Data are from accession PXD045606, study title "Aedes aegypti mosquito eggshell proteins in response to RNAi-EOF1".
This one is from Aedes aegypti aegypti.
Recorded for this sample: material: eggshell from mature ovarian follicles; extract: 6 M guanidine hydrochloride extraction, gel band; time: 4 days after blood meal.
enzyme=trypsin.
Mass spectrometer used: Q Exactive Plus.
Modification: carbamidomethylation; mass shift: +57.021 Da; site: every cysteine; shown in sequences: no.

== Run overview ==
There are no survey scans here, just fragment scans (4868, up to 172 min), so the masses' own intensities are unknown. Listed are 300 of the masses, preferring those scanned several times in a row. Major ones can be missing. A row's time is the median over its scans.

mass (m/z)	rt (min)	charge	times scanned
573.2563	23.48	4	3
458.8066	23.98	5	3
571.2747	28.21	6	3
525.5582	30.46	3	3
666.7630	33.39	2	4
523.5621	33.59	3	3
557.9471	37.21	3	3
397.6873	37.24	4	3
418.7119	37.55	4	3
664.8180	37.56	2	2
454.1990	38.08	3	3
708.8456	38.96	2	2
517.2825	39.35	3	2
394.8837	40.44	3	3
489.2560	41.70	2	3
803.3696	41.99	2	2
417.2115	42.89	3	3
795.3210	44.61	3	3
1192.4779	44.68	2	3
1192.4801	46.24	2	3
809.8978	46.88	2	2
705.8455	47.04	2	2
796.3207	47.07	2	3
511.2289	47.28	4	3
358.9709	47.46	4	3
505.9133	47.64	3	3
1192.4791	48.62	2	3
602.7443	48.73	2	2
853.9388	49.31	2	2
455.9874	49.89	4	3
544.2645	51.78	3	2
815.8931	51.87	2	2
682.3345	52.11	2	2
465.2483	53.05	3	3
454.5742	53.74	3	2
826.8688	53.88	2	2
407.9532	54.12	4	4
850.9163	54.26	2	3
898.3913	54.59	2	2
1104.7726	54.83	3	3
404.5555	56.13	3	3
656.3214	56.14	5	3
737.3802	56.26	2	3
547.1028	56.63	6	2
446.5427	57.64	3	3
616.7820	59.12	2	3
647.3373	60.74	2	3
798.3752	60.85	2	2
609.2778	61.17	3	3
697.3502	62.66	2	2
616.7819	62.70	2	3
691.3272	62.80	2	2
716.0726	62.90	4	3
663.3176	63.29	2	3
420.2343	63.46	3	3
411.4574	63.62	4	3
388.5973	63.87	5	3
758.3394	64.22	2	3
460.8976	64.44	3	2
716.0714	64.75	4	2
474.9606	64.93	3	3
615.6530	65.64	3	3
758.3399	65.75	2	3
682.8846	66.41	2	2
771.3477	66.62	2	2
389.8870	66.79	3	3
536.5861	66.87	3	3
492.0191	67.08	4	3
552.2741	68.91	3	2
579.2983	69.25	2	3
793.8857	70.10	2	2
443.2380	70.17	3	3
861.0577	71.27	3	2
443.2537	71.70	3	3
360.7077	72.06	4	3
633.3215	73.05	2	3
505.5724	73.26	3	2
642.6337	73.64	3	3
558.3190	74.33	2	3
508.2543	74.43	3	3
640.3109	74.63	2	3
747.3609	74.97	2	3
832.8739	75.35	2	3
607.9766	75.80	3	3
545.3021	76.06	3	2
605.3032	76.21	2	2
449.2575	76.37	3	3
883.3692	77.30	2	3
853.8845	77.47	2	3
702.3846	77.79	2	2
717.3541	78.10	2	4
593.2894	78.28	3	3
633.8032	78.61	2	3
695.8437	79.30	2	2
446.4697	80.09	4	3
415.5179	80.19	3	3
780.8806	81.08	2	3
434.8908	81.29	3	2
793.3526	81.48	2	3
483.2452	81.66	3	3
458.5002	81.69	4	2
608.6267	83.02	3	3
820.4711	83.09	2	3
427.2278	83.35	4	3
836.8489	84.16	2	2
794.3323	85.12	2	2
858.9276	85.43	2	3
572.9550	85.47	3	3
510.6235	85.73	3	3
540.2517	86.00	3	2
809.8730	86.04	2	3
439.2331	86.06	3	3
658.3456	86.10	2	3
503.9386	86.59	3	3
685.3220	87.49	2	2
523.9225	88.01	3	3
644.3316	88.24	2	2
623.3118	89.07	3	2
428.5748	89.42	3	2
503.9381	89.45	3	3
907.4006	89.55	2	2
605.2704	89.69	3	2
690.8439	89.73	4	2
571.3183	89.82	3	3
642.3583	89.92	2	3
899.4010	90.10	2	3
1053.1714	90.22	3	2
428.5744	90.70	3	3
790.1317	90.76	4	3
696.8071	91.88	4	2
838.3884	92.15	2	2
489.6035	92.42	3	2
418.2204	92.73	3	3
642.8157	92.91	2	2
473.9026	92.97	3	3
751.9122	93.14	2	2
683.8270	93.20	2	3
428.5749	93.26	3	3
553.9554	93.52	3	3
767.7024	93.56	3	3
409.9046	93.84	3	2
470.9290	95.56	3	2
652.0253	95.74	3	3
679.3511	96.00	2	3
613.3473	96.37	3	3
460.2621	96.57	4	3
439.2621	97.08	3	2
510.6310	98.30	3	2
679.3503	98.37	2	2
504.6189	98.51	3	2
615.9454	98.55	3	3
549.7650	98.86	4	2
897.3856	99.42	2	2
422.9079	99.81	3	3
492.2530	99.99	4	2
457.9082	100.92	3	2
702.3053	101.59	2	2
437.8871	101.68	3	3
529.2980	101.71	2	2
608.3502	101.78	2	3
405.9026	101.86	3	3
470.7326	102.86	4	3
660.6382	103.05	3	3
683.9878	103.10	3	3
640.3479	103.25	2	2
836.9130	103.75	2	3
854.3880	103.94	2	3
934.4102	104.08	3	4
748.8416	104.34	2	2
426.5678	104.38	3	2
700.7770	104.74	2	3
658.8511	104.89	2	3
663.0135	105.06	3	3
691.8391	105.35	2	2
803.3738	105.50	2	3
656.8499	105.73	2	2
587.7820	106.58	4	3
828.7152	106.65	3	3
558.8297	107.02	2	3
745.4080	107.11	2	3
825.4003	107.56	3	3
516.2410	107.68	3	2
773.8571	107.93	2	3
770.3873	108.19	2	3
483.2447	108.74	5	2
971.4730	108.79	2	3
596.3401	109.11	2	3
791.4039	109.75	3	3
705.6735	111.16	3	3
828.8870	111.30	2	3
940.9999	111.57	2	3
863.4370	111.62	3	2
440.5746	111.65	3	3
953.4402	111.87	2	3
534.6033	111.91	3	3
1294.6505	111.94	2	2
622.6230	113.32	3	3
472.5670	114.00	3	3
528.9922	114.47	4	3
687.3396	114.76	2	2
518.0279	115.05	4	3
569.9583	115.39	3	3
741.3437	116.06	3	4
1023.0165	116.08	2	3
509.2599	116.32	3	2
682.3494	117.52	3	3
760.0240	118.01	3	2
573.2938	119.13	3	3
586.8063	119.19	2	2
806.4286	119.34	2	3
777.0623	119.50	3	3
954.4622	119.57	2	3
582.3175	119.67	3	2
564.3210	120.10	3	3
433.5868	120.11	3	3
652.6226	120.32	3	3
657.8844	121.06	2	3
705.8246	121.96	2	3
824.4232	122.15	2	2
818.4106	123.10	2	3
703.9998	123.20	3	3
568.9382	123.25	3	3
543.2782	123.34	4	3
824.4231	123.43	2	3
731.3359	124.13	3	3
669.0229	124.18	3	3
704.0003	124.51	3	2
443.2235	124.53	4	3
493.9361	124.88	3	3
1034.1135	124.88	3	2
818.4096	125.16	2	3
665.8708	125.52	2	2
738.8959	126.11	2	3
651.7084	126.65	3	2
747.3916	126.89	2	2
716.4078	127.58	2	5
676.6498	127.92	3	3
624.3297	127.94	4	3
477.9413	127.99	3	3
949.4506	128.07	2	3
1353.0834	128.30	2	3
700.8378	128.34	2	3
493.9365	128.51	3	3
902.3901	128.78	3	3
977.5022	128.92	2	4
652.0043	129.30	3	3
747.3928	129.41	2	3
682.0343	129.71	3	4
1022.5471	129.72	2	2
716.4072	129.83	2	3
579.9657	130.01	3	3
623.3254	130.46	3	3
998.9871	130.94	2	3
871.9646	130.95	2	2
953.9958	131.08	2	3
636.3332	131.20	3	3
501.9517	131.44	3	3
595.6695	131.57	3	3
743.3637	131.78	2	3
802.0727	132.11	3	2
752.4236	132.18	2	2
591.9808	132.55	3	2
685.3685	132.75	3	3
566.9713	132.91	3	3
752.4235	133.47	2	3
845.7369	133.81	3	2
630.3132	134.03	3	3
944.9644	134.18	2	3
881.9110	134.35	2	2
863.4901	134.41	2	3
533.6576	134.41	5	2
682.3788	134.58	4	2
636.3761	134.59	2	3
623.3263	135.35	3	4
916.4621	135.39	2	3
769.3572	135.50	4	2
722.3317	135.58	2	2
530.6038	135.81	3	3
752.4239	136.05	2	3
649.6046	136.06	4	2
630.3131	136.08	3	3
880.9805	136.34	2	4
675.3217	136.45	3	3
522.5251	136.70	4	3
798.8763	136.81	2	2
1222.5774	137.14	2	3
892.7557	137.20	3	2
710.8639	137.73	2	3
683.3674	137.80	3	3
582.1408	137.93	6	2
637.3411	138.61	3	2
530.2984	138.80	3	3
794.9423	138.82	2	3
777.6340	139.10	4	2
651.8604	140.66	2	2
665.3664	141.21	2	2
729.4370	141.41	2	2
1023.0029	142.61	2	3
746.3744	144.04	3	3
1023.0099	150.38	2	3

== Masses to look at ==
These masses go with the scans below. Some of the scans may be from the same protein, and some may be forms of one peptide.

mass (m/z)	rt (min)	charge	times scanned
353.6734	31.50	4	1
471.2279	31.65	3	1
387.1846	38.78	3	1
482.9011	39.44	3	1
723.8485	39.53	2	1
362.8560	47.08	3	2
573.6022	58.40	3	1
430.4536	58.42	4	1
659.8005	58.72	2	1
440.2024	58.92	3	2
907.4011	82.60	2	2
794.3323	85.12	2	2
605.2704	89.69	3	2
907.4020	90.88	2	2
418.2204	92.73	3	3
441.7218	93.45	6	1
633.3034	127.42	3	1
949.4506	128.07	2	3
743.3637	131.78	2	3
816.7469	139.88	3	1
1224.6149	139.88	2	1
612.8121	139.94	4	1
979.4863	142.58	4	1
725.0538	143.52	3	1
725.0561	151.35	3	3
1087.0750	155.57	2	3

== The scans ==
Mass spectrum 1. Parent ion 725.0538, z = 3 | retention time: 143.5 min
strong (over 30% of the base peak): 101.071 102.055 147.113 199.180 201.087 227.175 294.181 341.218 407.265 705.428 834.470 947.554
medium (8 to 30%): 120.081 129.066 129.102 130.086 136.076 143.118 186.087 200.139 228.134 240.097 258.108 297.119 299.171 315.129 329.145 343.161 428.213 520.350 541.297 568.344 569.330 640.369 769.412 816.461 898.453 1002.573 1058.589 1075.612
Labelled peaks: 147.113 (y1), 294.181 (y2), 407.265 (y3), 520.350 (y4), 705.428 (y6), 834.470 (y7), 947.554 (y8), 1075.612 (y9), 227.175 (b2), 341.218 (b3), 569.330 (b5), 640.369 (b6), 769.412 (b7), 898.453 (b8), 129.102 (y1-H2O), 130.086 (y1-NH3), 816.461 (y7-H2O), 1058.589 (y9-NH3), 199.180 (a2), 186.087 (internal GQ), 200.139 (internal LN-CO), 201.087 (internal AE), 228.134 (internal LN), 240.097 (internal EQ-H2O), 258.108 (internal EQ), 297.119 (internal EGQ-H2O), 299.171 (internal GQL), 315.129 (internal EGQ), 329.145 (internal AEQ), 343.161 (internal NID), 428.213 (internal QLEG), 101.071 (immonium Q), 102.055 (immonium E), 120.081 (immonium F)
Possible peptides:
1) LLNIDAEEAEQLEGQLLFK, firm
Source protein: Vitellogenin-A1 (VGA1, Q16927)

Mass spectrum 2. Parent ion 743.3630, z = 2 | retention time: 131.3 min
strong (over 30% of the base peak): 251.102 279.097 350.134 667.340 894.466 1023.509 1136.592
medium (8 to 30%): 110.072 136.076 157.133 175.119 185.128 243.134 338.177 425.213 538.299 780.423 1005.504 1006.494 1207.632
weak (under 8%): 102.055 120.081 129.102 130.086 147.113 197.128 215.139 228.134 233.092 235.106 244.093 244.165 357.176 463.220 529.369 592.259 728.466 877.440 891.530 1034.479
Labelled peaks: 175.119 (y1), 425.213 (y3), 538.299 (y4), 667.340 (y5), 780.423 (y6), 894.466 (y7), 1023.509 (y8), 1136.592 (y9), 1207.632 (y10), 279.097 (b2), 350.134 (b3), 463.220 (b4), 592.259 (b5), 877.440 (y7-NH3), 1005.504 (y8-H2O), 251.102 (a2), 157.133 (internal AL-CO), 185.128 (internal AL), 215.139 (internal LE-CO), 228.134 (internal NL), 235.106 (internal YA), 243.134 (internal LE), 244.093 (internal EN), 357.176 (internal LEN), 102.055 (immonium E), 136.076 (immonium Y)
Possible peptides:
1) DYALENLELSYR, firm
Source protein: Vitellogenin-A1 (VGA1, Q16927)

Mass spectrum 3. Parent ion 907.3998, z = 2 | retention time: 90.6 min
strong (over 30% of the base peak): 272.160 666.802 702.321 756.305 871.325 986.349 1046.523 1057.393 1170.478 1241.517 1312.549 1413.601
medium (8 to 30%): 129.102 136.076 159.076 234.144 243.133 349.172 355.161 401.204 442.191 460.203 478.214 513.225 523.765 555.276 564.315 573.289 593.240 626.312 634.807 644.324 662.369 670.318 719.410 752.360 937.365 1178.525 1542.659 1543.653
Labelled peaks: 234.144 (y2), 349.172 (y3), 478.214 (y4), 593.240 (y5), 756.305 (y6), 871.325 (y7), 986.349 (y8), 1057.393 (y9), 1170.478 (y10), 1241.517 (y11), 1312.549 (y12), 1413.601 (y13), 159.076 (b2), 272.160 (b3), 401.204 (b4), 573.289 (b6), 644.324 (b7), 129.102 (y1-H2O), 460.203 (y4-H2O), 555.276 (b6-H2O), 626.312 (b7-H2O), 243.133 (internal IE), 136.076 (immonium Y)
Possible peptides:
1) SAIETAALADDYDEDSK, firm
Source protein: Vitellogenin-A1 (VGA1, Q16927)

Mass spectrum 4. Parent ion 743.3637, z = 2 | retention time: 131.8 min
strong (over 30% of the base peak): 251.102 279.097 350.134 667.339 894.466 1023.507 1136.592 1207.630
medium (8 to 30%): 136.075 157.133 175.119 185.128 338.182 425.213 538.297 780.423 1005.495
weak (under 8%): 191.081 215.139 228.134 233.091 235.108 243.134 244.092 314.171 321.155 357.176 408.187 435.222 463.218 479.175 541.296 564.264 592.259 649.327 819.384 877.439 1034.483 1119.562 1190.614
Same precursor as scan 2. The peaks in common include scan 2's y3, y4, y5, y6, y7, y8, y9 and y10.
Labelled peaks: 175.119 (y1), 338.182 (y2), 425.213 (y3), 538.297 (y4), 667.339 (y5), 780.423 (y6), 894.466 (y7), 1023.507 (y8), 1136.592 (y9), 1207.630 (y10), 279.097 (b2), 350.134 (b3), 463.218 (b4), 592.259 (b5), 819.384 (b7), 321.155 (y2-NH3), 408.187 (y3-NH3), 649.327 (y5-H2O), 877.439 (y7-NH3), 1005.495 (y8-H2O), 1119.562 (y9-NH3), 251.102 (a2), 435.222 (a4), 564.264 (a5), 157.133 (internal AL-CO), 185.128 (internal AL), 215.139 (internal LE-CO), 228.134 (internal NL), 235.108 (internal YA), 243.134 (internal LE), 244.092 (internal EN), 314.171 (internal ALE), 357.176 (internal LEN), 136.075 (immonium Y)
Possible peptides:
1) DYALENLELSYR, firm
Source protein: Vitellogenin-A1 (VGA1, Q16927)

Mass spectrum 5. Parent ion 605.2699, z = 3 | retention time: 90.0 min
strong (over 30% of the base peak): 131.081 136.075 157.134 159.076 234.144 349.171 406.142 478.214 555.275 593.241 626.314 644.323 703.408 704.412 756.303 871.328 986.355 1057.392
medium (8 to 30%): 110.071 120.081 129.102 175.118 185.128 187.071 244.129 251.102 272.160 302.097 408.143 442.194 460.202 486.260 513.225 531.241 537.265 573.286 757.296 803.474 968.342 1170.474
Same neutral mass as scan 3, at another charge. Shared peaks include scan 3's y3, y4, y5, y6, y7, y8, y9 and y10.
Labelled peaks: 234.144 (y2), 349.171 (y3), 478.214 (y4), 593.241 (y5), 756.303 (y6), 871.328 (y7), 986.355 (y8), 1057.392 (y9), 1170.474 (y10), 159.076 (b2), 272.160 (b3), 573.286 (b6), 644.323 (b7), 129.102 (y1-H2O), 460.202 (y4-H2O), 968.342 (y8-H2O), 555.275 (b6-H2O), 626.314 (b7-H2O), 131.081 (a2), 157.134 (internal AI-CO), 185.128 (internal AI), 187.071 (internal AD), 244.129 (internal TAA), 302.097 (internal ADD), 136.075 (immonium Y)
Possible peptides:
1) SAIETAALADDYDEDSK, firm
Source protein: Vitellogenin-A1 (VGA1, Q16927)

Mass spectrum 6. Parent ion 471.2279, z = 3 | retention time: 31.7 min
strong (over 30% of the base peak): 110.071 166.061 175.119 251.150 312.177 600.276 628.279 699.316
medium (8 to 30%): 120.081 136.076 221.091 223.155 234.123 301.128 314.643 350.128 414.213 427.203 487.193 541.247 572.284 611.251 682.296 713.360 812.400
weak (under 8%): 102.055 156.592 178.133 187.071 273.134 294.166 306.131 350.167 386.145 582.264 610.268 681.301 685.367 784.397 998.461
Labelled peaks: 175.119 (y1), 312.177 (y2), 156.592 (y2^2), 427.203 (y3), 541.247 (y4), 628.279 (y5), 314.643 (y5^2), 699.316 (y6), 812.400 (y7), 998.461 (y9), 251.150 (b2), 414.213 (b3), 600.276 (b5), 713.360 (b6), 784.397 (b7), 294.166 (y2-H2O), 610.268 (y5-H2O), 611.251 (y5-NH3), 306.131 (y5-NH3^2), 681.301 (y6-H2O), 682.296 (y6-NH3), 582.264 (b5-H2O), 223.155 (a2), 572.284 (a5), 685.367 (a6), 187.071 (internal GE), 221.091 (internal YG), 273.134 (internal HY-CO), 301.128 (internal HY), 487.193 (internal HYGE), 102.055 (immonium E), 110.071 (immonium H), 136.076 (immonium Y)
Possible peptides:
1) LHYGEIASNDHR, firm
Source protein: Vitellogenin-A1 (VGA1, Q16927)

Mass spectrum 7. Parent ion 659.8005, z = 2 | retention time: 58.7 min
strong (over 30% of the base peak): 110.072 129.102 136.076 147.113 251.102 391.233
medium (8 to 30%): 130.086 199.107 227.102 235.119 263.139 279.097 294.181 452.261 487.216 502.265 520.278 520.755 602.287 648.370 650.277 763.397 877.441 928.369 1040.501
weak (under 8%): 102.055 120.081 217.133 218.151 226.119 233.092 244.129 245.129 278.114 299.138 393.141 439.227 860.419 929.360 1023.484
Labelled peaks: 147.113 (y1), 294.181 (y2), 391.233 (y3), 520.278 (y4), 648.370 (y5), 763.397 (y6), 877.441 (y7), 439.227 (y7^2), 1040.501 (y8), 520.755 (y8^2), 602.287 (y9^2), 279.097 (b2), 928.369 (b7), 129.102 (y1-H2O), 130.086 (y1-NH3), 502.265 (y4-H2O), 860.419 (y7-NH3), 1023.484 (y8-NH3), 251.102 (a2), 199.107 (internal EP-CO), 217.133 (internal PF-CO), 227.102 (internal EP), 244.129 (internal DK), 245.129 (internal PF), 278.114 (internal YN), 393.141 (internal YND), 487.216 (internal NDKE), 102.055 (immonium E), 120.081 (immonium F), 136.076 (immonium Y)
Possible peptides:
1) DYYNDKEPFK, firm
Source protein: Vitellogenin-A1 (VGA1, Q16927)

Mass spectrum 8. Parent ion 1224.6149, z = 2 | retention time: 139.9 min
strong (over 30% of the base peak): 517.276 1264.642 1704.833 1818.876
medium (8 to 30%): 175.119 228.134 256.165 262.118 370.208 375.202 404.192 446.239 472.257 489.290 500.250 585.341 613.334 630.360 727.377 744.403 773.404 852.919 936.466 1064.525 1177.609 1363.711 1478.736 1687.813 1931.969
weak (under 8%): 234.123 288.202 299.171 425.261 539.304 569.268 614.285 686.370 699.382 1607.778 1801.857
Labelled peaks: 175.119 (y1), 288.202 (y2), 425.261 (y3), 539.304 (y4), 686.370 (y5), 773.404 (y6), 936.466 (y7), 1064.525 (y8), 1177.609 (y9), 1264.642 (y10), 1363.711 (y11), 1478.736 (y12), 1607.778 (y13), 1704.833 (y14), 852.919 (y14^2), 1818.876 (y15), 1931.969 (y16), 256.165 (b3), 370.208 (b4), 517.276 (b5), 630.360 (b6), 744.403 (b7), 1687.813 (y14-NH3), 1801.857 (y15-NH3), 500.250 (b5-NH3), 613.334 (b6-NH3), 727.377 (b7-NH3), 228.134 (internal IN), 234.123 (internal NF-CO), 262.118 (internal NF), 299.171 (internal AIN), 375.202 (internal INF), 446.239 (internal AINF), 472.257 (internal FLNP)
Possible peptides:
1) AAINFLNPEDVSIQYSFNHIR, firm
Source protein: Vitellogenin-A1 (VGA1, Q16927)

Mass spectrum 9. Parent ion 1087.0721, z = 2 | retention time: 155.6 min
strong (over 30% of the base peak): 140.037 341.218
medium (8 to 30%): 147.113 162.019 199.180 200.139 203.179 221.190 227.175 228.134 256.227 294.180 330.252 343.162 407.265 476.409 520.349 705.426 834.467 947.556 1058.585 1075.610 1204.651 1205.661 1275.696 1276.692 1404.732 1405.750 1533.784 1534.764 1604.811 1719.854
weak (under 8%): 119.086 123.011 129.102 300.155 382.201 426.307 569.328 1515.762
The same neutral mass as scan 1, in a different charge state, but 12 min later. Shared peaks include scan 1's y1, y2, y3, y4, y6, y7, y8 and y9.
Labelled peaks: 147.113 (y1), 294.180 (y2), 407.265 (y3), 520.349 (y4), 705.426 (y6), 834.467 (y7), 947.556 (y8), 1075.610 (y9), 1204.651 (y10), 1275.696 (y11), 1404.732 (y12), 1533.784 (y13), 1604.811 (y14), 1719.854 (y15), 227.175 (b2), 341.218 (b3), 569.328 (b5), 129.102 (y1-H2O), 1058.585 (y9-NH3), 1515.762 (y13-H2O), 199.180 (a2), 200.139 (internal LN-CO), 228.134 (internal LN), 300.155 (internal IDA), 343.162 (internal NID), 1205.661 (y10 iso1), 1276.692 (y11 iso1)
Possible peptides:
1) LLNIDAEEAEQLEGQLLFK, firm
Source protein: Vitellogenin-A1 (VGA1, Q16927)

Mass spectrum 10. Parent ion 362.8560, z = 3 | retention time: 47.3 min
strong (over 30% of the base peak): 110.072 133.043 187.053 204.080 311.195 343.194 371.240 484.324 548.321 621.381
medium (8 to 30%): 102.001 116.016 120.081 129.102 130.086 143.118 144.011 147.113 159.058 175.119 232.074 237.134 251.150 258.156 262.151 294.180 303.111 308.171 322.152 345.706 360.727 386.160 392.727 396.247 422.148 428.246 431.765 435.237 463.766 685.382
Labelled peaks: 175.119 (y1), 322.152 (y2), 435.237 (y3), 548.321 (y4), 685.382 (y5), 343.194 (y5^2), 392.727 (y6^2), 428.246 (y7^2), 463.766 (y8^2), 232.074 (b2), 303.111 (b3), 258.156 (y2-CH4SO), 371.240 (y3-CH4SO), 484.324 (y4-CH4SO), 621.381 (y5-CH4SO), 311.195 (y5-CH4SO^2), 360.727 (y6-CH4SO^2), 396.247 (y7-CH4SO^2), 431.765 (y8-CH4SO^2), 133.043 (a1), 204.080 (a2), 237.134 (internal VH), 251.150 (internal HL), 308.171 (internal AVH), 110.072 (immonium H)
Possible peptides:
1) CAAVHLLM[Oxidation]R, firm
Source protein: Vitellogenin-A1 (VGA1, Q16927)

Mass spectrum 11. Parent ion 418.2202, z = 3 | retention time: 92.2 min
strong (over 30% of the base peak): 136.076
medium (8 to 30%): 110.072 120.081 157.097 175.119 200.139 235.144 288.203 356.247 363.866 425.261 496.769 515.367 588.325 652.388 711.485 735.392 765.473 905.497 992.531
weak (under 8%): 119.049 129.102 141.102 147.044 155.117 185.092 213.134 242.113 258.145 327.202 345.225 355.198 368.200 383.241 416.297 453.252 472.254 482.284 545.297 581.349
Labelled peaks: 175.119 (y1), 288.203 (y2), 425.261 (y3), 213.134 (y3^2), 588.325 (y4), 735.392 (y5), 368.200 (y5^2), 905.497 (y7), 453.252 (y7^2), 992.531 (y8), 496.769 (y8^2), 545.297 (y9^2), 363.866 (y9^3), 157.097 (internal PS-CO), 185.092 (internal PS), 242.113 (internal PSG), 258.145 (internal SGL), 355.198 (internal PSGL), 110.072 (immonium H), 120.081 (immonium F), 136.076 (immonium Y)
Possible peptides:
1) YPSGLFYHLR, firm
Source protein: Vitellogenin-A1 (VGA1, Q16927)
Probably mixed in: NLYVIAVHGIR, 3+, precursor 418.92. Ions: 345.225 (y3), 482.284 (y4), 581.349 (y5), 652.388 (y6), 765.473 (y7)

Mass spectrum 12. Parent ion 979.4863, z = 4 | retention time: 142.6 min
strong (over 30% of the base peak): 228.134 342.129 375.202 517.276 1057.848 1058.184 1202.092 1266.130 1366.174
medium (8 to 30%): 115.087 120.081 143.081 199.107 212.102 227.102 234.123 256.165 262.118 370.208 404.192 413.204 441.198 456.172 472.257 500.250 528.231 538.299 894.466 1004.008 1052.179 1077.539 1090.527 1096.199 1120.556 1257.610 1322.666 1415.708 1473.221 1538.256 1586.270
Against scan 8, the neutral mass is about 1466.70 Da heavier. Recurring here: scan 8's b3, b4 and b5. Moved by the same mass, divided by the ion's charge: that scan's y14^2 to 1586.270 (y26^2 here).
Labelled peaks: 538.299 (y4), 894.466 (y7), 1120.556 (y18^2), 1202.092 (y19^2), 1322.666 (y21^2), 1366.174 (y22^2), 1415.708 (y23^2), 1473.221 (y24^2), 1586.270 (y26^2), 1057.848 (y26^3), 143.081 (b2), 256.165 (b3), 370.208 (b4), 517.276 (b5), 1257.610 (y20-NH3^2), 500.250 (b5-NH3), 115.087 (a2), 199.107 (internal PE-CO), 212.102 (internal NP), 227.102 (internal PE), 228.134 (internal IN), 234.123 (internal NF-CO), 262.118 (internal NF), 342.129 (internal PED), 375.202 (internal INF), 441.198 (internal PEDV), 456.172 (internal NPED), 472.257 (internal FLNP), 528.231 (internal PEDVS), 120.081 (immonium F), 1058.184 (y26^3 iso1)
Possible peptides:
1) AAINFLNPEDVSIQYSFNHIRDYALENLELSYR, good
Source protein: Vitellogenin-A1 (VGA1, Q16927)

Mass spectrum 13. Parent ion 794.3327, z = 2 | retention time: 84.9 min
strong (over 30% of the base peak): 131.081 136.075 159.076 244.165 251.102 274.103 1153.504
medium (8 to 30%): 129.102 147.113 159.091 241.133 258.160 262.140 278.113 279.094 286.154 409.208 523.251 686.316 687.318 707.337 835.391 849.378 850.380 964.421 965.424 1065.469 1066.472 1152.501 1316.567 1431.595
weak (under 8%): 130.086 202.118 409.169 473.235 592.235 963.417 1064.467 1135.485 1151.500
Labelled peaks: 147.113 (y1), 262.140 (y2), 409.208 (y3), 523.251 (y4), 686.316 (y5), 849.378 (y6), 963.417 (y7), 1064.467 (y8), 1151.500 (y9), 159.076 (b2), 274.103 (b3), 129.102 (y1-H2O), 130.086 (y1-NH3), 131.081 (a2), 251.102 (internal YS), 278.113 (internal NY), 136.075 (immonium Y)
Possible peptides:
1) SADYSTNYYNFDK, firm
Source protein: Vitellogenin-A1 (VGA1, Q16927)

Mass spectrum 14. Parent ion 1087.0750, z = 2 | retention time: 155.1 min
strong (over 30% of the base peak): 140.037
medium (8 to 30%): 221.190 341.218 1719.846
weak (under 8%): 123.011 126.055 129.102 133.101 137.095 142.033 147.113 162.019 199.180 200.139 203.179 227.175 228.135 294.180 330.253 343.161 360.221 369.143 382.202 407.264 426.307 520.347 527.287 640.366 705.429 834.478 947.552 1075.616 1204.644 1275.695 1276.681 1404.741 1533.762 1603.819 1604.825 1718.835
Same neutral mass as scan 1, at another charge, but 12 min later. The peaks in common include scan 1's y1, y2, y3, y4, y6, y7, y8 and y9.
Labelled peaks: 147.113 (y1), 294.180 (y2), 407.264 (y3), 520.347 (y4), 705.429 (y6), 834.478 (y7), 947.552 (y8), 1075.616 (y9), 1204.644 (y10), 1275.695 (y11), 1404.741 (y12), 1533.762 (y13), 1604.825 (y14), 1719.846 (y15), 227.175 (b2), 341.218 (b3), 640.366 (b6), 129.102 (y1-H2O), 199.180 (a2), 343.161 (internal NID)
Possible peptides:
1) LLNIDAEEAEQLEGQLLFK, firm
Source protein: Vitellogenin-A1 (VGA1, Q16927)

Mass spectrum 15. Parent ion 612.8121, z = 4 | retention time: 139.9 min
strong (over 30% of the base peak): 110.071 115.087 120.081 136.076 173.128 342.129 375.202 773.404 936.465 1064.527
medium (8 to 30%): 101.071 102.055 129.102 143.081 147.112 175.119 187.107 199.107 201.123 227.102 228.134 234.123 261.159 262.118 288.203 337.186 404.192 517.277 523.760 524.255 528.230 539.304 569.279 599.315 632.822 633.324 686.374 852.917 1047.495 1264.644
Same neutral mass as scan 8, at another charge and at about the same time. Recurring here: scan 8's y2, y4, y5, y6, y7, y8, y10 and y14^2.
Labelled peaks: 175.119 (y1), 288.203 (y2), 539.304 (y4), 686.374 (y5), 773.404 (y6), 936.465 (y7), 1064.527 (y8), 1264.644 (y10), 632.822 (y10^2), 852.917 (y14^2), 143.081 (b2), 517.277 (b5), 1047.495 (y8-NH3), 523.760 (y8-H2O^2), 524.255 (y8-NH3^2), 115.087 (a2), 173.128 (internal SI-CO), 187.107 (internal VS), 199.107 (internal PE-CO), 201.123 (internal SI), 227.102 (internal PE), 228.134 (internal IN), 234.123 (internal NF-CO), 261.159 (internal FL), 262.118 (internal NF), 342.129 (internal PED), 375.202 (internal INF), 528.230 (internal PEDVS), 101.071 (immonium Q), 102.055 (immonium E), 110.071 (immonium H), 120.081 (immonium F), 136.076 (immonium Y), 633.324 (y10^2 iso1)
Possible peptides:
1) AAINFLNPEDVSIQYSFNHIR, firm
Source protein: Vitellogenin-A1 (VGA1, Q16927)

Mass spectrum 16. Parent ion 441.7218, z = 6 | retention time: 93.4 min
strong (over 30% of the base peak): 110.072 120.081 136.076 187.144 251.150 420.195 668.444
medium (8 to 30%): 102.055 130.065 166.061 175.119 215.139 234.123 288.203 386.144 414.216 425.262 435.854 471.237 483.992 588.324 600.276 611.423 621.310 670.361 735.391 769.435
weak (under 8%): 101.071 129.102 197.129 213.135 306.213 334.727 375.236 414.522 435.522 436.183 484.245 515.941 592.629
Against scan 6, the neutral mass is about 1233.63 Da heavier. Recurring here: scan 6's b2, b3, b5 and y1.
Labelled peaks: 175.119 (y1), 288.203 (y2), 425.262 (y3), 213.135 (y3^2), 588.324 (y4), 735.391 (y5), 515.941 (y12^3), 621.310 (y15^3), 251.150 (b2), 414.216 (b3), 471.237 (b4), 600.276 (b5), 102.055 (immonium E), 110.072 (immonium H), 120.081 (immonium F), 136.076 (immonium Y)
Possible peptides:
1) LHYGEIASNDHRYPSGLFYHLR, firm
Source protein: Vitellogenin-A1 (VGA1, Q16927)

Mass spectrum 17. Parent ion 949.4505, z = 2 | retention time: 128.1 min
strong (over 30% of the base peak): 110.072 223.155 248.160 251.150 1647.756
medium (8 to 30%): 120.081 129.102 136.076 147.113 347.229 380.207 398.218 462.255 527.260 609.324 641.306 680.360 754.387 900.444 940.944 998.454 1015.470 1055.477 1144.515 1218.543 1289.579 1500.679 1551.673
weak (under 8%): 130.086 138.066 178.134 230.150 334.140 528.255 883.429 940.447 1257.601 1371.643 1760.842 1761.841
Labelled peaks: 147.113 (y1), 248.160 (y2), 347.229 (y3), 462.255 (y4), 609.324 (y5), 680.360 (y6), 900.444 (y8), 1015.470 (y9), 1144.515 (y10), 1257.601 (y11), 1371.643 (y12), 1500.679 (y13), 1647.756 (y14), 1760.842 (y15), 251.150 (b2), 398.218 (b3), 527.260 (b4), 641.306 (b5), 754.387 (b6), 883.429 (b7), 998.454 (b8), 1055.477 (b9), 1218.543 (b10), 1289.579 (b11), 1551.673 (b13), 129.102 (y1-H2O), 130.086 (y1-NH3), 230.150 (y2-H2O), 380.207 (b3-H2O), 223.155 (a2), 940.447 (precursor-H2O^2), 940.944 (precursor-NH3^2), 334.140 (internal AFD), 110.072 (immonium H), 120.081 (immonium F), 136.076 (immonium Y), 1761.841 (y15 iso1)
Possible peptides:
1) HLFENLEDGYAFDVTK, firm
Source protein: Vitellogenin-A1 (VGA1, Q16927)

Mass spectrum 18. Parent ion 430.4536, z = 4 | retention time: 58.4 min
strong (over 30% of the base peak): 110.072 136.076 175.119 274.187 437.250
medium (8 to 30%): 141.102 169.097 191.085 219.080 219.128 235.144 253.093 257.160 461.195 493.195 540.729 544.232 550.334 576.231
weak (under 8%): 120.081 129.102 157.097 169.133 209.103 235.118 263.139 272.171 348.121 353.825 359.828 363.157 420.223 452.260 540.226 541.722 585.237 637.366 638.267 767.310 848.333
Labelled peaks: 175.119 (y1), 274.187 (y2), 437.250 (y3), 219.128 (y3^2), 550.334 (y4), 637.366 (y5), 219.080 (b2), 348.121 (b3), 493.195 (b8^2), 541.722 (b9^2), 585.237 (b10^2), 257.160 (y2-NH3), 420.223 (y3-NH3), 576.231 (b10-H2O^2), 191.085 (a2), 235.144 (internal YV-CO), 253.093 (internal HD), 263.139 (internal YV), 110.072 (immonium H), 120.081 (immonium F), 136.076 (immonium Y)
Possible peptides:
1) M[Oxidation]AEFTHHDPSLYVR, firm
Source protein: Vitellogenin-A1 (VGA1, Q16927)

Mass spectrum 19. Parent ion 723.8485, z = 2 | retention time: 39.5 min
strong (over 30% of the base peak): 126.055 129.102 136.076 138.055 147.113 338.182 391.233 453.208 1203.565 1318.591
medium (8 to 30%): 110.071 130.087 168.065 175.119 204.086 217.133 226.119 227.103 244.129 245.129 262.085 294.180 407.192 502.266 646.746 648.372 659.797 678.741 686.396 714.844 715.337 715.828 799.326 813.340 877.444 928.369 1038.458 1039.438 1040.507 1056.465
Relative to scan 7, this peptide measures about 128.10 Da heavier. Recurring here: that scan's y1, y2, y3, y5, y7 and y8. Shifted by that mass: scan 7's b2 to 407.192 (b3 here), b7 to 1056.465 (b8 here).
Labelled peaks: 147.113 (y1), 294.180 (y2), 391.233 (y3), 648.372 (y5), 877.444 (y7), 1040.507 (y8), 1203.565 (y9), 1318.591 (y10), 659.797 (y10^2), 244.129 (b2), 407.192 (b3), 799.326 (b6), 1056.465 (b8), 129.102 (y1-H2O), 130.087 (y1-NH3), 502.266 (y4-H2O), 226.119 (b2-H2O), 227.103 (b2-NH3), 1038.458 (b8-H2O), 1039.438 (b8-NH3), 714.844 (precursor-H2O^2), 715.337 (precursor-NH3^2), 217.133 (internal PF-CO), 245.129 (internal PF), 136.076 (immonium Y)
Possible peptides:
1) KDYYNDKEPFK, firm
Source protein: Vitellogenin-A1 (VGA1, Q16927)

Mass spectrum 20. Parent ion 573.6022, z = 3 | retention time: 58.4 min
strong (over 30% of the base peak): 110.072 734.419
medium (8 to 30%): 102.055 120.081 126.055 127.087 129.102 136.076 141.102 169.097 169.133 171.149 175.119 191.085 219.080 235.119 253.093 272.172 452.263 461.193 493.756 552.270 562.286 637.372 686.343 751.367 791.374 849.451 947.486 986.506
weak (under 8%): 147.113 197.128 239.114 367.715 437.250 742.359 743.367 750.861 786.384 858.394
The same neutral mass as scan 18, in a different charge state and at about the same time. The peaks in common include that scan's b2, y1, y3 and y5.
Labelled peaks: 175.119 (y1), 437.250 (y3), 637.372 (y5), 734.419 (y6), 367.715 (y6^2), 849.451 (y7), 986.506 (y8), 493.756 (y8^2), 562.286 (y9^2), 686.343 (y11^2), 750.861 (y12^2), 786.384 (y13^2), 219.080 (b2), 191.085 (a2), 552.270 (precursor-CH4SO^3), 239.114 (internal TH), 253.093 (internal HD), 102.055 (immonium E), 110.072 (immonium H), 120.081 (immonium F), 136.076 (immonium Y), 751.367 (y12^2 iso1)
Possible peptides:
1) M[Oxidation]AEFTHHDPSLYVR, firm
Source protein: Vitellogenin-A1 (VGA1, Q16927)

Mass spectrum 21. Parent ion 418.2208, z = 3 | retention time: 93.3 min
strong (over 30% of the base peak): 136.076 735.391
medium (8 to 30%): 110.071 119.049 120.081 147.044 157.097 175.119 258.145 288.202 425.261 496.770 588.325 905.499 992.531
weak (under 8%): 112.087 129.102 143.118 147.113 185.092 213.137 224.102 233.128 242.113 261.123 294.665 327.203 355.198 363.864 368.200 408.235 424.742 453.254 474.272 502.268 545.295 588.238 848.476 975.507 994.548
The same precursor as scan 11. The peaks in common include scan 11's y5, y5^2, y7, y7^2, y8, y8^2, y9^2 and y9^3.
Labelled peaks: 175.119 (y1), 288.202 (y2), 425.261 (y3), 213.137 (y3^2), 588.325 (y4), 294.665 (y4^2), 735.391 (y5), 368.200 (y5^2), 848.476 (y6), 424.742 (y6^2), 905.499 (y7), 453.254 (y7^2), 992.531 (y8), 496.770 (y8^2), 545.295 (y9^2), 363.864 (y9^3), 261.123 (b2), 408.235 (y3-NH3), 975.507 (y8-NH3), 233.128 (a2), 157.097 (internal PS-CO), 185.092 (internal PS), 224.102 (internal PSG-H2O), 242.113 (internal PSG), 258.145 (internal SGL), 355.198 (internal PSGL), 502.268 (internal PSGLF), 110.071 (immonium H), 112.087 (immonium R-NH3), 120.081 (immonium F), 136.076 (immonium Y)
Possible peptides:
1) YPSGLFYHLR, firm
Source protein: Vitellogenin-A1 (VGA1, Q16927)

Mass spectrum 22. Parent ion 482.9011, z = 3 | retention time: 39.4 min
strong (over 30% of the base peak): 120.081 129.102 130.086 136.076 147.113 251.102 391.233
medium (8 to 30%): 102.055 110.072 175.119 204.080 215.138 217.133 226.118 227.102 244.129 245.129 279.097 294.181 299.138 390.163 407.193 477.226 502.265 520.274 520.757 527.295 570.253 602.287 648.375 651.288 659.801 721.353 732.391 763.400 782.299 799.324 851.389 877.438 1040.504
Same neutral mass as scan 19, in a different charge state and at about the same time. Recurring here: scan 19's b6, y1, y2, y3, y5, y7, y8 and y10^2.
Labelled peaks: 147.113 (y1), 294.181 (y2), 391.233 (y3), 520.274 (y4), 648.375 (y5), 763.400 (y6), 877.438 (y7), 1040.504 (y8), 520.757 (y8^2), 602.287 (y9^2), 659.801 (y10^2), 244.129 (b2), 407.193 (b3), 570.253 (b4), 799.324 (b6), 129.102 (y1-H2O), 130.086 (y1-NH3), 502.265 (y4-H2O), 651.288 (y10-NH3^2), 226.118 (b2-H2O), 227.102 (b2-NH3), 390.163 (b3-NH3), 782.299 (b6-NH3), 477.226 (precursor-NH3^3), 217.133 (internal PF-CO), 245.129 (internal PF), 251.102 (internal DY-CO), 279.097 (internal DY), 102.055 (immonium E), 120.081 (immonium F), 136.076 (immonium Y)
Possible peptides:
1) KDYYNDKEPFK, firm
Source protein: Vitellogenin-A1 (VGA1, Q16927)

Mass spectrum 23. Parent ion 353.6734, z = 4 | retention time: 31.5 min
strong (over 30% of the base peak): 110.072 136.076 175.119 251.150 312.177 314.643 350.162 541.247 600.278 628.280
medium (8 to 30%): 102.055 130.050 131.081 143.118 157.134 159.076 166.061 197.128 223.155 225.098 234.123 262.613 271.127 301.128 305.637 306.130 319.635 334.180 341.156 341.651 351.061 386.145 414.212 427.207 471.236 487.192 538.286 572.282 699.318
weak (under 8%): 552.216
Same neutral mass as scan 6, at another charge and at about the same time. Shared peaks include scan 6's b5, y1, y2, y3, y4, y5, y5^2 and y6.
Labelled peaks: 175.119 (y1), 312.177 (y2), 427.207 (y3), 541.247 (y4), 271.127 (y4^2), 628.280 (y5), 314.643 (y5^2), 699.318 (y6), 350.162 (y6^2), 251.150 (b2), 414.212 (b3), 471.236 (b4), 600.278 (b5), 262.613 (y4-NH3^2), 305.637 (y5-H2O^2), 306.130 (y5-NH3^2), 341.156 (y6-H2O^2), 341.651 (y6-NH3^2), 223.155 (a2), 572.282 (a5), 131.081 (internal AS-CO), 159.076 (internal AS), 301.128 (internal HY), 487.192 (internal HYGE), 102.055 (immonium E), 110.072 (immonium H), 136.076 (immonium Y)
Possible peptides:
1) LHYGEIASNDHR, firm
Source protein: Vitellogenin-A1 (VGA1, Q16927)

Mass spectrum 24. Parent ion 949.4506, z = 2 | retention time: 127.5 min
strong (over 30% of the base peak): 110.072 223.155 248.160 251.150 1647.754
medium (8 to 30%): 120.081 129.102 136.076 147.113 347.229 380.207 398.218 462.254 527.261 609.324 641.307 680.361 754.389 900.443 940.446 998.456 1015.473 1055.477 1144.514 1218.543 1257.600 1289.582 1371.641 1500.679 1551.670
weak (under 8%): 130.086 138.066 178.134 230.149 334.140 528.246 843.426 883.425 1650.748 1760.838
The same precursor as scan 17. Recurring here: scan 17's y8, y9, y10, y11, y12, y13, y14 and y15.
Labelled peaks: 147.113 (y1), 248.160 (y2), 347.229 (y3), 462.254 (y4), 609.324 (y5), 680.361 (y6), 843.426 (y7), 900.443 (y8), 1015.473 (y9), 1144.514 (y10), 1257.600 (y11), 1371.641 (y12), 1500.679 (y13), 1647.754 (y14), 1760.838 (y15), 251.150 (b2), 398.218 (b3), 527.261 (b4), 641.307 (b5), 754.389 (b6), 883.425 (b7), 998.456 (b8), 1055.477 (b9), 528.246 (b9^2), 1218.543 (b10), 1289.582 (b11), 1551.670 (b13), 1650.748 (b14), 129.102 (y1-H2O), 130.086 (y1-NH3), 230.149 (y2-H2O), 380.207 (b3-H2O), 223.155 (a2), 940.446 (precursor-H2O^2), 334.140 (internal AFD), 110.072 (immonium H), 120.081 (immonium F), 136.076 (immonium Y)
Possible peptides:
1) HLFENLEDGYAFDVTK, firm
Source protein: Vitellogenin-A1 (VGA1, Q16927)

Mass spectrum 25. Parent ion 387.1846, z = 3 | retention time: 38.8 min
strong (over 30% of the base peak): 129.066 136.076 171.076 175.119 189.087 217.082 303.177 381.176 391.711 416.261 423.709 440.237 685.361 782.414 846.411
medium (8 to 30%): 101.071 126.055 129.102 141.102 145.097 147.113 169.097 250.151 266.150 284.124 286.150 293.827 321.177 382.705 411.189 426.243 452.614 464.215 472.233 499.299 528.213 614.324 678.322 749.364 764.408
Labelled peaks: 175.119 (y1), 303.177 (y2), 416.261 (y3), 678.322 (y5), 749.364 (y6), 846.411 (y7), 423.709 (y7^2), 472.233 (y8^2), 217.082 (b2), 411.189 (b4), 286.150 (y2-NH3), 499.299 (y4-CH4SO), 614.324 (y5-CH4SO), 685.361 (y6-CH4SO), 782.414 (y7-CH4SO), 391.711 (y7-CH4SO^2), 440.237 (y8-CH4SO^2), 464.215 (b5-H2O), 189.087 (a2), 141.102 (internal PA-CO), 169.097 (internal PA), 266.150 (internal PPA), 284.124 (internal PAD), 381.176 (internal DPPA), 528.213 (internal PPADM[Oxidation]), 101.071 (immonium Q)
Possible peptides:
1) TDPPADM[Oxidation]LQR, firm
Source protein: Vitellogenin-A1 (VGA1, Q16927)

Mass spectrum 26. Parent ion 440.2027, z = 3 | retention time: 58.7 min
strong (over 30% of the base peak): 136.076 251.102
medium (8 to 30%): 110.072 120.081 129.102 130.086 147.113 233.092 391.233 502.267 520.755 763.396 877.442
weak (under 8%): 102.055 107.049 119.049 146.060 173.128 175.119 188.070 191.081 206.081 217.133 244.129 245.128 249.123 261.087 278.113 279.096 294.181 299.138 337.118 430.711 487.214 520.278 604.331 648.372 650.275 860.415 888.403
The same neutral mass as scan 7, in a different charge state and at about the same time. The peaks in common include scan 7's y1, y2, y3, y4, y5, y6, y7 and y8^2.
Labelled peaks: 147.113 (y1), 294.181 (y2), 391.233 (y3), 520.278 (y4), 648.372 (y5), 763.396 (y6), 877.442 (y7), 520.755 (y8^2), 279.096 (b2), 129.102 (y1-H2O), 130.086 (y1-NH3), 502.267 (y4-H2O), 860.415 (y7-NH3), 430.711 (y7-NH3^2), 261.087 (b2-H2O), 251.102 (a2), 217.133 (internal PF-CO), 244.129 (internal DK), 245.128 (internal PF), 278.113 (internal YN), 487.214 (internal NDKE), 102.055 (immonium E), 120.081 (immonium F), 136.076 (immonium Y)
Possible peptides:
1) DYYNDKEPFK, firm
Source protein: Vitellogenin-A1 (VGA1, Q16927)

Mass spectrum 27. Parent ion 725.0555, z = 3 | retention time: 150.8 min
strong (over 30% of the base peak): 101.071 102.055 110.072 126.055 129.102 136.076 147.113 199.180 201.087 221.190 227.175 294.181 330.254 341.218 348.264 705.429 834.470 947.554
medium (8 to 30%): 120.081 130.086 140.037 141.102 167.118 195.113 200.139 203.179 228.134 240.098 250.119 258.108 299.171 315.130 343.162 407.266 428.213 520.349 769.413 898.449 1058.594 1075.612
Same precursor as scan 1, but 7 min later. The peaks in common include that scan's y1, y2, y3, y4, y6, y7, y8 and y9.
Labelled peaks: 147.113 (y1), 294.181 (y2), 407.266 (y3), 520.349 (y4), 705.429 (y6), 834.470 (y7), 947.554 (y8), 1075.612 (y9), 227.175 (b2), 341.218 (b3), 769.413 (b7), 898.449 (b8), 129.102 (y1-H2O), 130.086 (y1-NH3), 1058.594 (y9-NH3), 199.180 (a2), 200.139 (internal LN-CO), 201.087 (internal AE), 228.134 (internal LN), 240.098 (internal EQ-H2O), 258.108 (internal EQ), 299.171 (internal GQL), 315.130 (internal EGQ), 343.162 (internal NID), 428.213 (internal QLEG), 101.071 (immonium Q), 102.055 (immonium E), 120.081 (immonium F)
Possible peptides:
1) LLNIDAEEAEQLEGQLLFK, good
Source protein: Vitellogenin-A1 (VGA1, Q16927)

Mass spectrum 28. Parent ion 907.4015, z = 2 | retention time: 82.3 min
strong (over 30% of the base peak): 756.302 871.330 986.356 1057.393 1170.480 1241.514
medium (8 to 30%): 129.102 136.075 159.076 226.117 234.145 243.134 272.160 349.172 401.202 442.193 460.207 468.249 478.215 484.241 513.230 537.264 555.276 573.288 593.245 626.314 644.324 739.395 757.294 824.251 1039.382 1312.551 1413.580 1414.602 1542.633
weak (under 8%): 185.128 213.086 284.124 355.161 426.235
Same neutral mass as scan 5, at another charge, but 8 min earlier. Recurring here: scan 5's y3, y4, y5, y6, y7, y8, y9 and y10.
Labelled peaks: 234.145 (y2), 349.172 (y3), 478.215 (y4), 593.245 (y5), 756.302 (y6), 871.330 (y7), 986.356 (y8), 1057.393 (y9), 1170.480 (y10), 1241.514 (y11), 1312.551 (y12), 1542.633 (y14), 159.076 (b2), 272.160 (b3), 401.202 (b4), 573.288 (b6), 644.324 (b7), 129.102 (y1-H2O), 460.207 (y4-H2O), 1039.382 (y9-H2O), 484.241 (b5-H2O), 555.276 (b6-H2O), 626.314 (b7-H2O), 739.395 (b8-H2O), 185.128 (internal AI), 243.134 (internal IE), 136.075 (immonium Y)
Possible peptides:
1) SAIETAALADDYDEDSK, firm
Source protein: Vitellogenin-A1 (VGA1, Q16927)

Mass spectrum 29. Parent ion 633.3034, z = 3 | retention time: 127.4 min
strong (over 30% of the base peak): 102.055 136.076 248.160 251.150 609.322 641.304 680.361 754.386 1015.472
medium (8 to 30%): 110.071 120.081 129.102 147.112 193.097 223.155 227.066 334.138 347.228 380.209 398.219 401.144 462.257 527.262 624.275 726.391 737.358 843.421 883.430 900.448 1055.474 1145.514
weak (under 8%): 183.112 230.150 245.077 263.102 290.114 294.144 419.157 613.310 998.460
Same neutral mass as scan 24, at another charge and at about the same time. Recurring here: that scan's y2, y3, y4, y5, y6, y7, y8 and y9.
Labelled peaks: 147.112 (y1), 248.160 (y2), 347.228 (y3), 462.257 (y4), 609.322 (y5), 680.361 (y6), 843.421 (y7), 900.448 (y8), 1015.472 (y9), 251.150 (b2), 398.219 (b3), 527.262 (b4), 641.304 (b5), 754.386 (b6), 883.430 (b7), 998.460 (b8), 1055.474 (b9), 129.102 (y1-H2O), 230.150 (y2-H2O), 380.209 (b3-H2O), 624.275 (b5-NH3), 737.358 (b6-NH3), 223.155 (a2), 613.310 (a5), 726.391 (a6), 227.066 (internal ED-H2O), 245.077 (internal ED), 263.102 (internal FD), 334.138 (internal AFD), 102.055 (immonium E), 110.071 (immonium H), 120.081 (immonium F), 136.076 (immonium Y)
Possible peptides:
1) HLFENLEDGYAFDVTK, firm
Source protein: Vitellogenin-A1 (VGA1, Q16927)

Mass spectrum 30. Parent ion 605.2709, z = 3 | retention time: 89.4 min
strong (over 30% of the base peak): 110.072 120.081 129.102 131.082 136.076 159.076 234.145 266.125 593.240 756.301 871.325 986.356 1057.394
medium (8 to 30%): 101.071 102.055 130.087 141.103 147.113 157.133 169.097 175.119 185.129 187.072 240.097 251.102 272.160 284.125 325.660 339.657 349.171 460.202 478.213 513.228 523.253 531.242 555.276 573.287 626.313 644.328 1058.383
The same neutral mass as scan 28, at another charge, but 7 min later. The peaks in common include scan 28's y2, y3, y4, y5, y6, y7, y8 and y9.
Labelled peaks: 147.113 (y1), 234.145 (y2), 349.171 (y3), 478.213 (y4), 593.240 (y5), 756.301 (y6), 871.325 (y7), 986.356 (y8), 1057.394 (y9), 159.076 (b2), 272.160 (b3), 573.287 (b6), 644.328 (b7), 129.102 (y1-H2O), 130.087 (y1-NH3), 460.202 (y4-H2O), 555.276 (b6-H2O), 626.313 (b7-H2O), 131.082 (a2), 157.133 (internal AI-CO), 185.129 (internal AI), 187.072 (internal AD), 102.055 (immonium E), 136.076 (immonium Y)
Possible peptides:
1) SAIETAALADDYDEDSK, firm
Source protein: Vitellogenin-A1 (VGA1, Q16927)

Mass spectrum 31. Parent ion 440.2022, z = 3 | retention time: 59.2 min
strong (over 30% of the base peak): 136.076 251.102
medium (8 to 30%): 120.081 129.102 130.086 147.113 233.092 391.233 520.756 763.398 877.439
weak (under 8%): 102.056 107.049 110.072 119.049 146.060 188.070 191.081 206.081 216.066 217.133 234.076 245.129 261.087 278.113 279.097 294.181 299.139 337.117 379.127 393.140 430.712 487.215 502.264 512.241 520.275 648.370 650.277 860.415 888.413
The same precursor as scan 26. Shared peaks include scan 26's y1, y2, y3, y4, y5, y6, y7 and y8^2.
Labelled peaks: 147.113 (y1), 294.181 (y2), 391.233 (y3), 520.275 (y4), 648.370 (y5), 763.398 (y6), 877.439 (y7), 520.756 (y8^2), 279.097 (b2), 129.102 (y1-H2O), 130.086 (y1-NH3), 502.264 (y4-H2O), 860.415 (y7-NH3), 430.712 (y7-NH3^2), 512.241 (y8-NH3^2), 261.087 (b2-H2O), 251.102 (a2), 217.133 (internal PF-CO), 245.129 (internal PF), 278.113 (internal YN), 393.140 (internal YND), 487.215 (internal NDKE), 102.056 (immonium E), 120.081 (immonium F), 136.076 (immonium Y)
Possible peptides:
1) DYYNDKEPFK, firm
Source protein: Vitellogenin-A1 (VGA1, Q16927)

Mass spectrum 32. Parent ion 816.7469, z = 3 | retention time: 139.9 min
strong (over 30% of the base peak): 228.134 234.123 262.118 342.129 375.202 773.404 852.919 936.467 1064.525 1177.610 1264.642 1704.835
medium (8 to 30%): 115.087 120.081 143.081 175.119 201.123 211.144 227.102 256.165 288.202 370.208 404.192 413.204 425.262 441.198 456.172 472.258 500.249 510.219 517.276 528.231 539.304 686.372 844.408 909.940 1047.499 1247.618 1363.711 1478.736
The same neutral mass as scan 15, at another charge and at about the same time. Recurring here: that scan's y2, y4, y5, y6, y7, y8, y10 and y14^2.
Labelled peaks: 175.119 (y1), 288.202 (y2), 425.262 (y3), 539.304 (y4), 686.372 (y5), 773.404 (y6), 936.467 (y7), 1064.525 (y8), 1177.610 (y9), 1264.642 (y10), 1363.711 (y11), 1478.736 (y12), 1704.835 (y14), 852.919 (y14^2), 909.940 (y15^2), 143.081 (b2), 256.165 (b3), 370.208 (b4), 517.276 (b5), 1047.499 (y8-NH3), 1247.618 (y10-NH3), 844.408 (y14-NH3^2), 500.249 (b5-NH3), 115.087 (a2), 201.123 (internal SI), 227.102 (internal PE), 228.134 (internal IN), 234.123 (internal NF-CO), 262.118 (internal NF), 342.129 (internal PED), 375.202 (internal INF), 441.198 (internal PEDV), 456.172 (internal NPED), 472.258 (internal FLNP), 528.231 (internal PEDVS), 120.081 (immonium F)
Possible peptides:
1) AAINFLNPEDVSIQYSFNHIR, firm
Source protein: Vitellogenin-A1 (VGA1, Q16927)

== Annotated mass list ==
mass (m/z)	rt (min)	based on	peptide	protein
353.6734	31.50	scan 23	LHYGEIASNDHR	VGA1
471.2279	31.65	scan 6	LHYGEIASNDHR	VGA1
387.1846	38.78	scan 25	TDPPADM[Oxidation]LQR	VGA1
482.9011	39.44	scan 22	KDYYNDKEPFK	VGA1
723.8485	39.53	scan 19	KDYYNDKEPFK	VGA1
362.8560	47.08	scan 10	CAAVHLLM[Oxidation]R	VGA1
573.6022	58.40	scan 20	M[Oxidation]AEFTHHDPSLYVR	VGA1
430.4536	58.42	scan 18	M[Oxidation]AEFTHHDPSLYVR	VGA1
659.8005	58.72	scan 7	DYYNDKEPFK	VGA1
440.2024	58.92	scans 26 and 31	DYYNDKEPFK	VGA1
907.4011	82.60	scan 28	SAIETAALADDYDEDSK	VGA1
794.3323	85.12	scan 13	SADYSTNYYNFDK	VGA1
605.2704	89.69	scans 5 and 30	SAIETAALADDYDEDSK	VGA1
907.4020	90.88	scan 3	SAIETAALADDYDEDSK	VGA1
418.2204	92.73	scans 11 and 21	YPSGLFYHLR	VGA1
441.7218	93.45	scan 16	LHYGEIASNDHRYPSGLFYHLR	VGA1
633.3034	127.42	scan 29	HLFENLEDGYAFDVTK	VGA1
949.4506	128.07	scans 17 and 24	HLFENLEDGYAFDVTK	VGA1
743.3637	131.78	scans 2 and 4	DYALENLELSYR	VGA1
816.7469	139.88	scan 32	AAINFLNPEDVSIQYSFNHIR	VGA1
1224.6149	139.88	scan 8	AAINFLNPEDVSIQYSFNHIR	VGA1
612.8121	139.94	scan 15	AAINFLNPEDVSIQYSFNHIR	VGA1
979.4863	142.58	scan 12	AAINFLNPEDVSIQYSFNHIRDYALENLELSYR	VGA1
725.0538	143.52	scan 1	LLNIDAEEAEQLEGQLLFK	VGA1
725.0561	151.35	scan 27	LLNIDAEEAEQLEGQLLFK	VGA1
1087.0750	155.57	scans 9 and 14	LLNIDAEEAEQLEGQLLFK	VGA1

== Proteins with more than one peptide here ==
- Scans 1, 2, 3, 4, 5, 6, 7, 8, 9, 10, 11, 12, 13, 14, 15, 16, 17, 18, 19, 20, 21, 22, 23, 24, 25, 26, 27, 28, 29, 30, 31 and 32: 15 peptides of Vitellogenin-A1 (VGA1, Q16927). These scans cover residues 899-931, 936-952, 959-1013, 1054-1066, 1091-1101, 1110-1128 and 1152-1167 of its 2169 residues.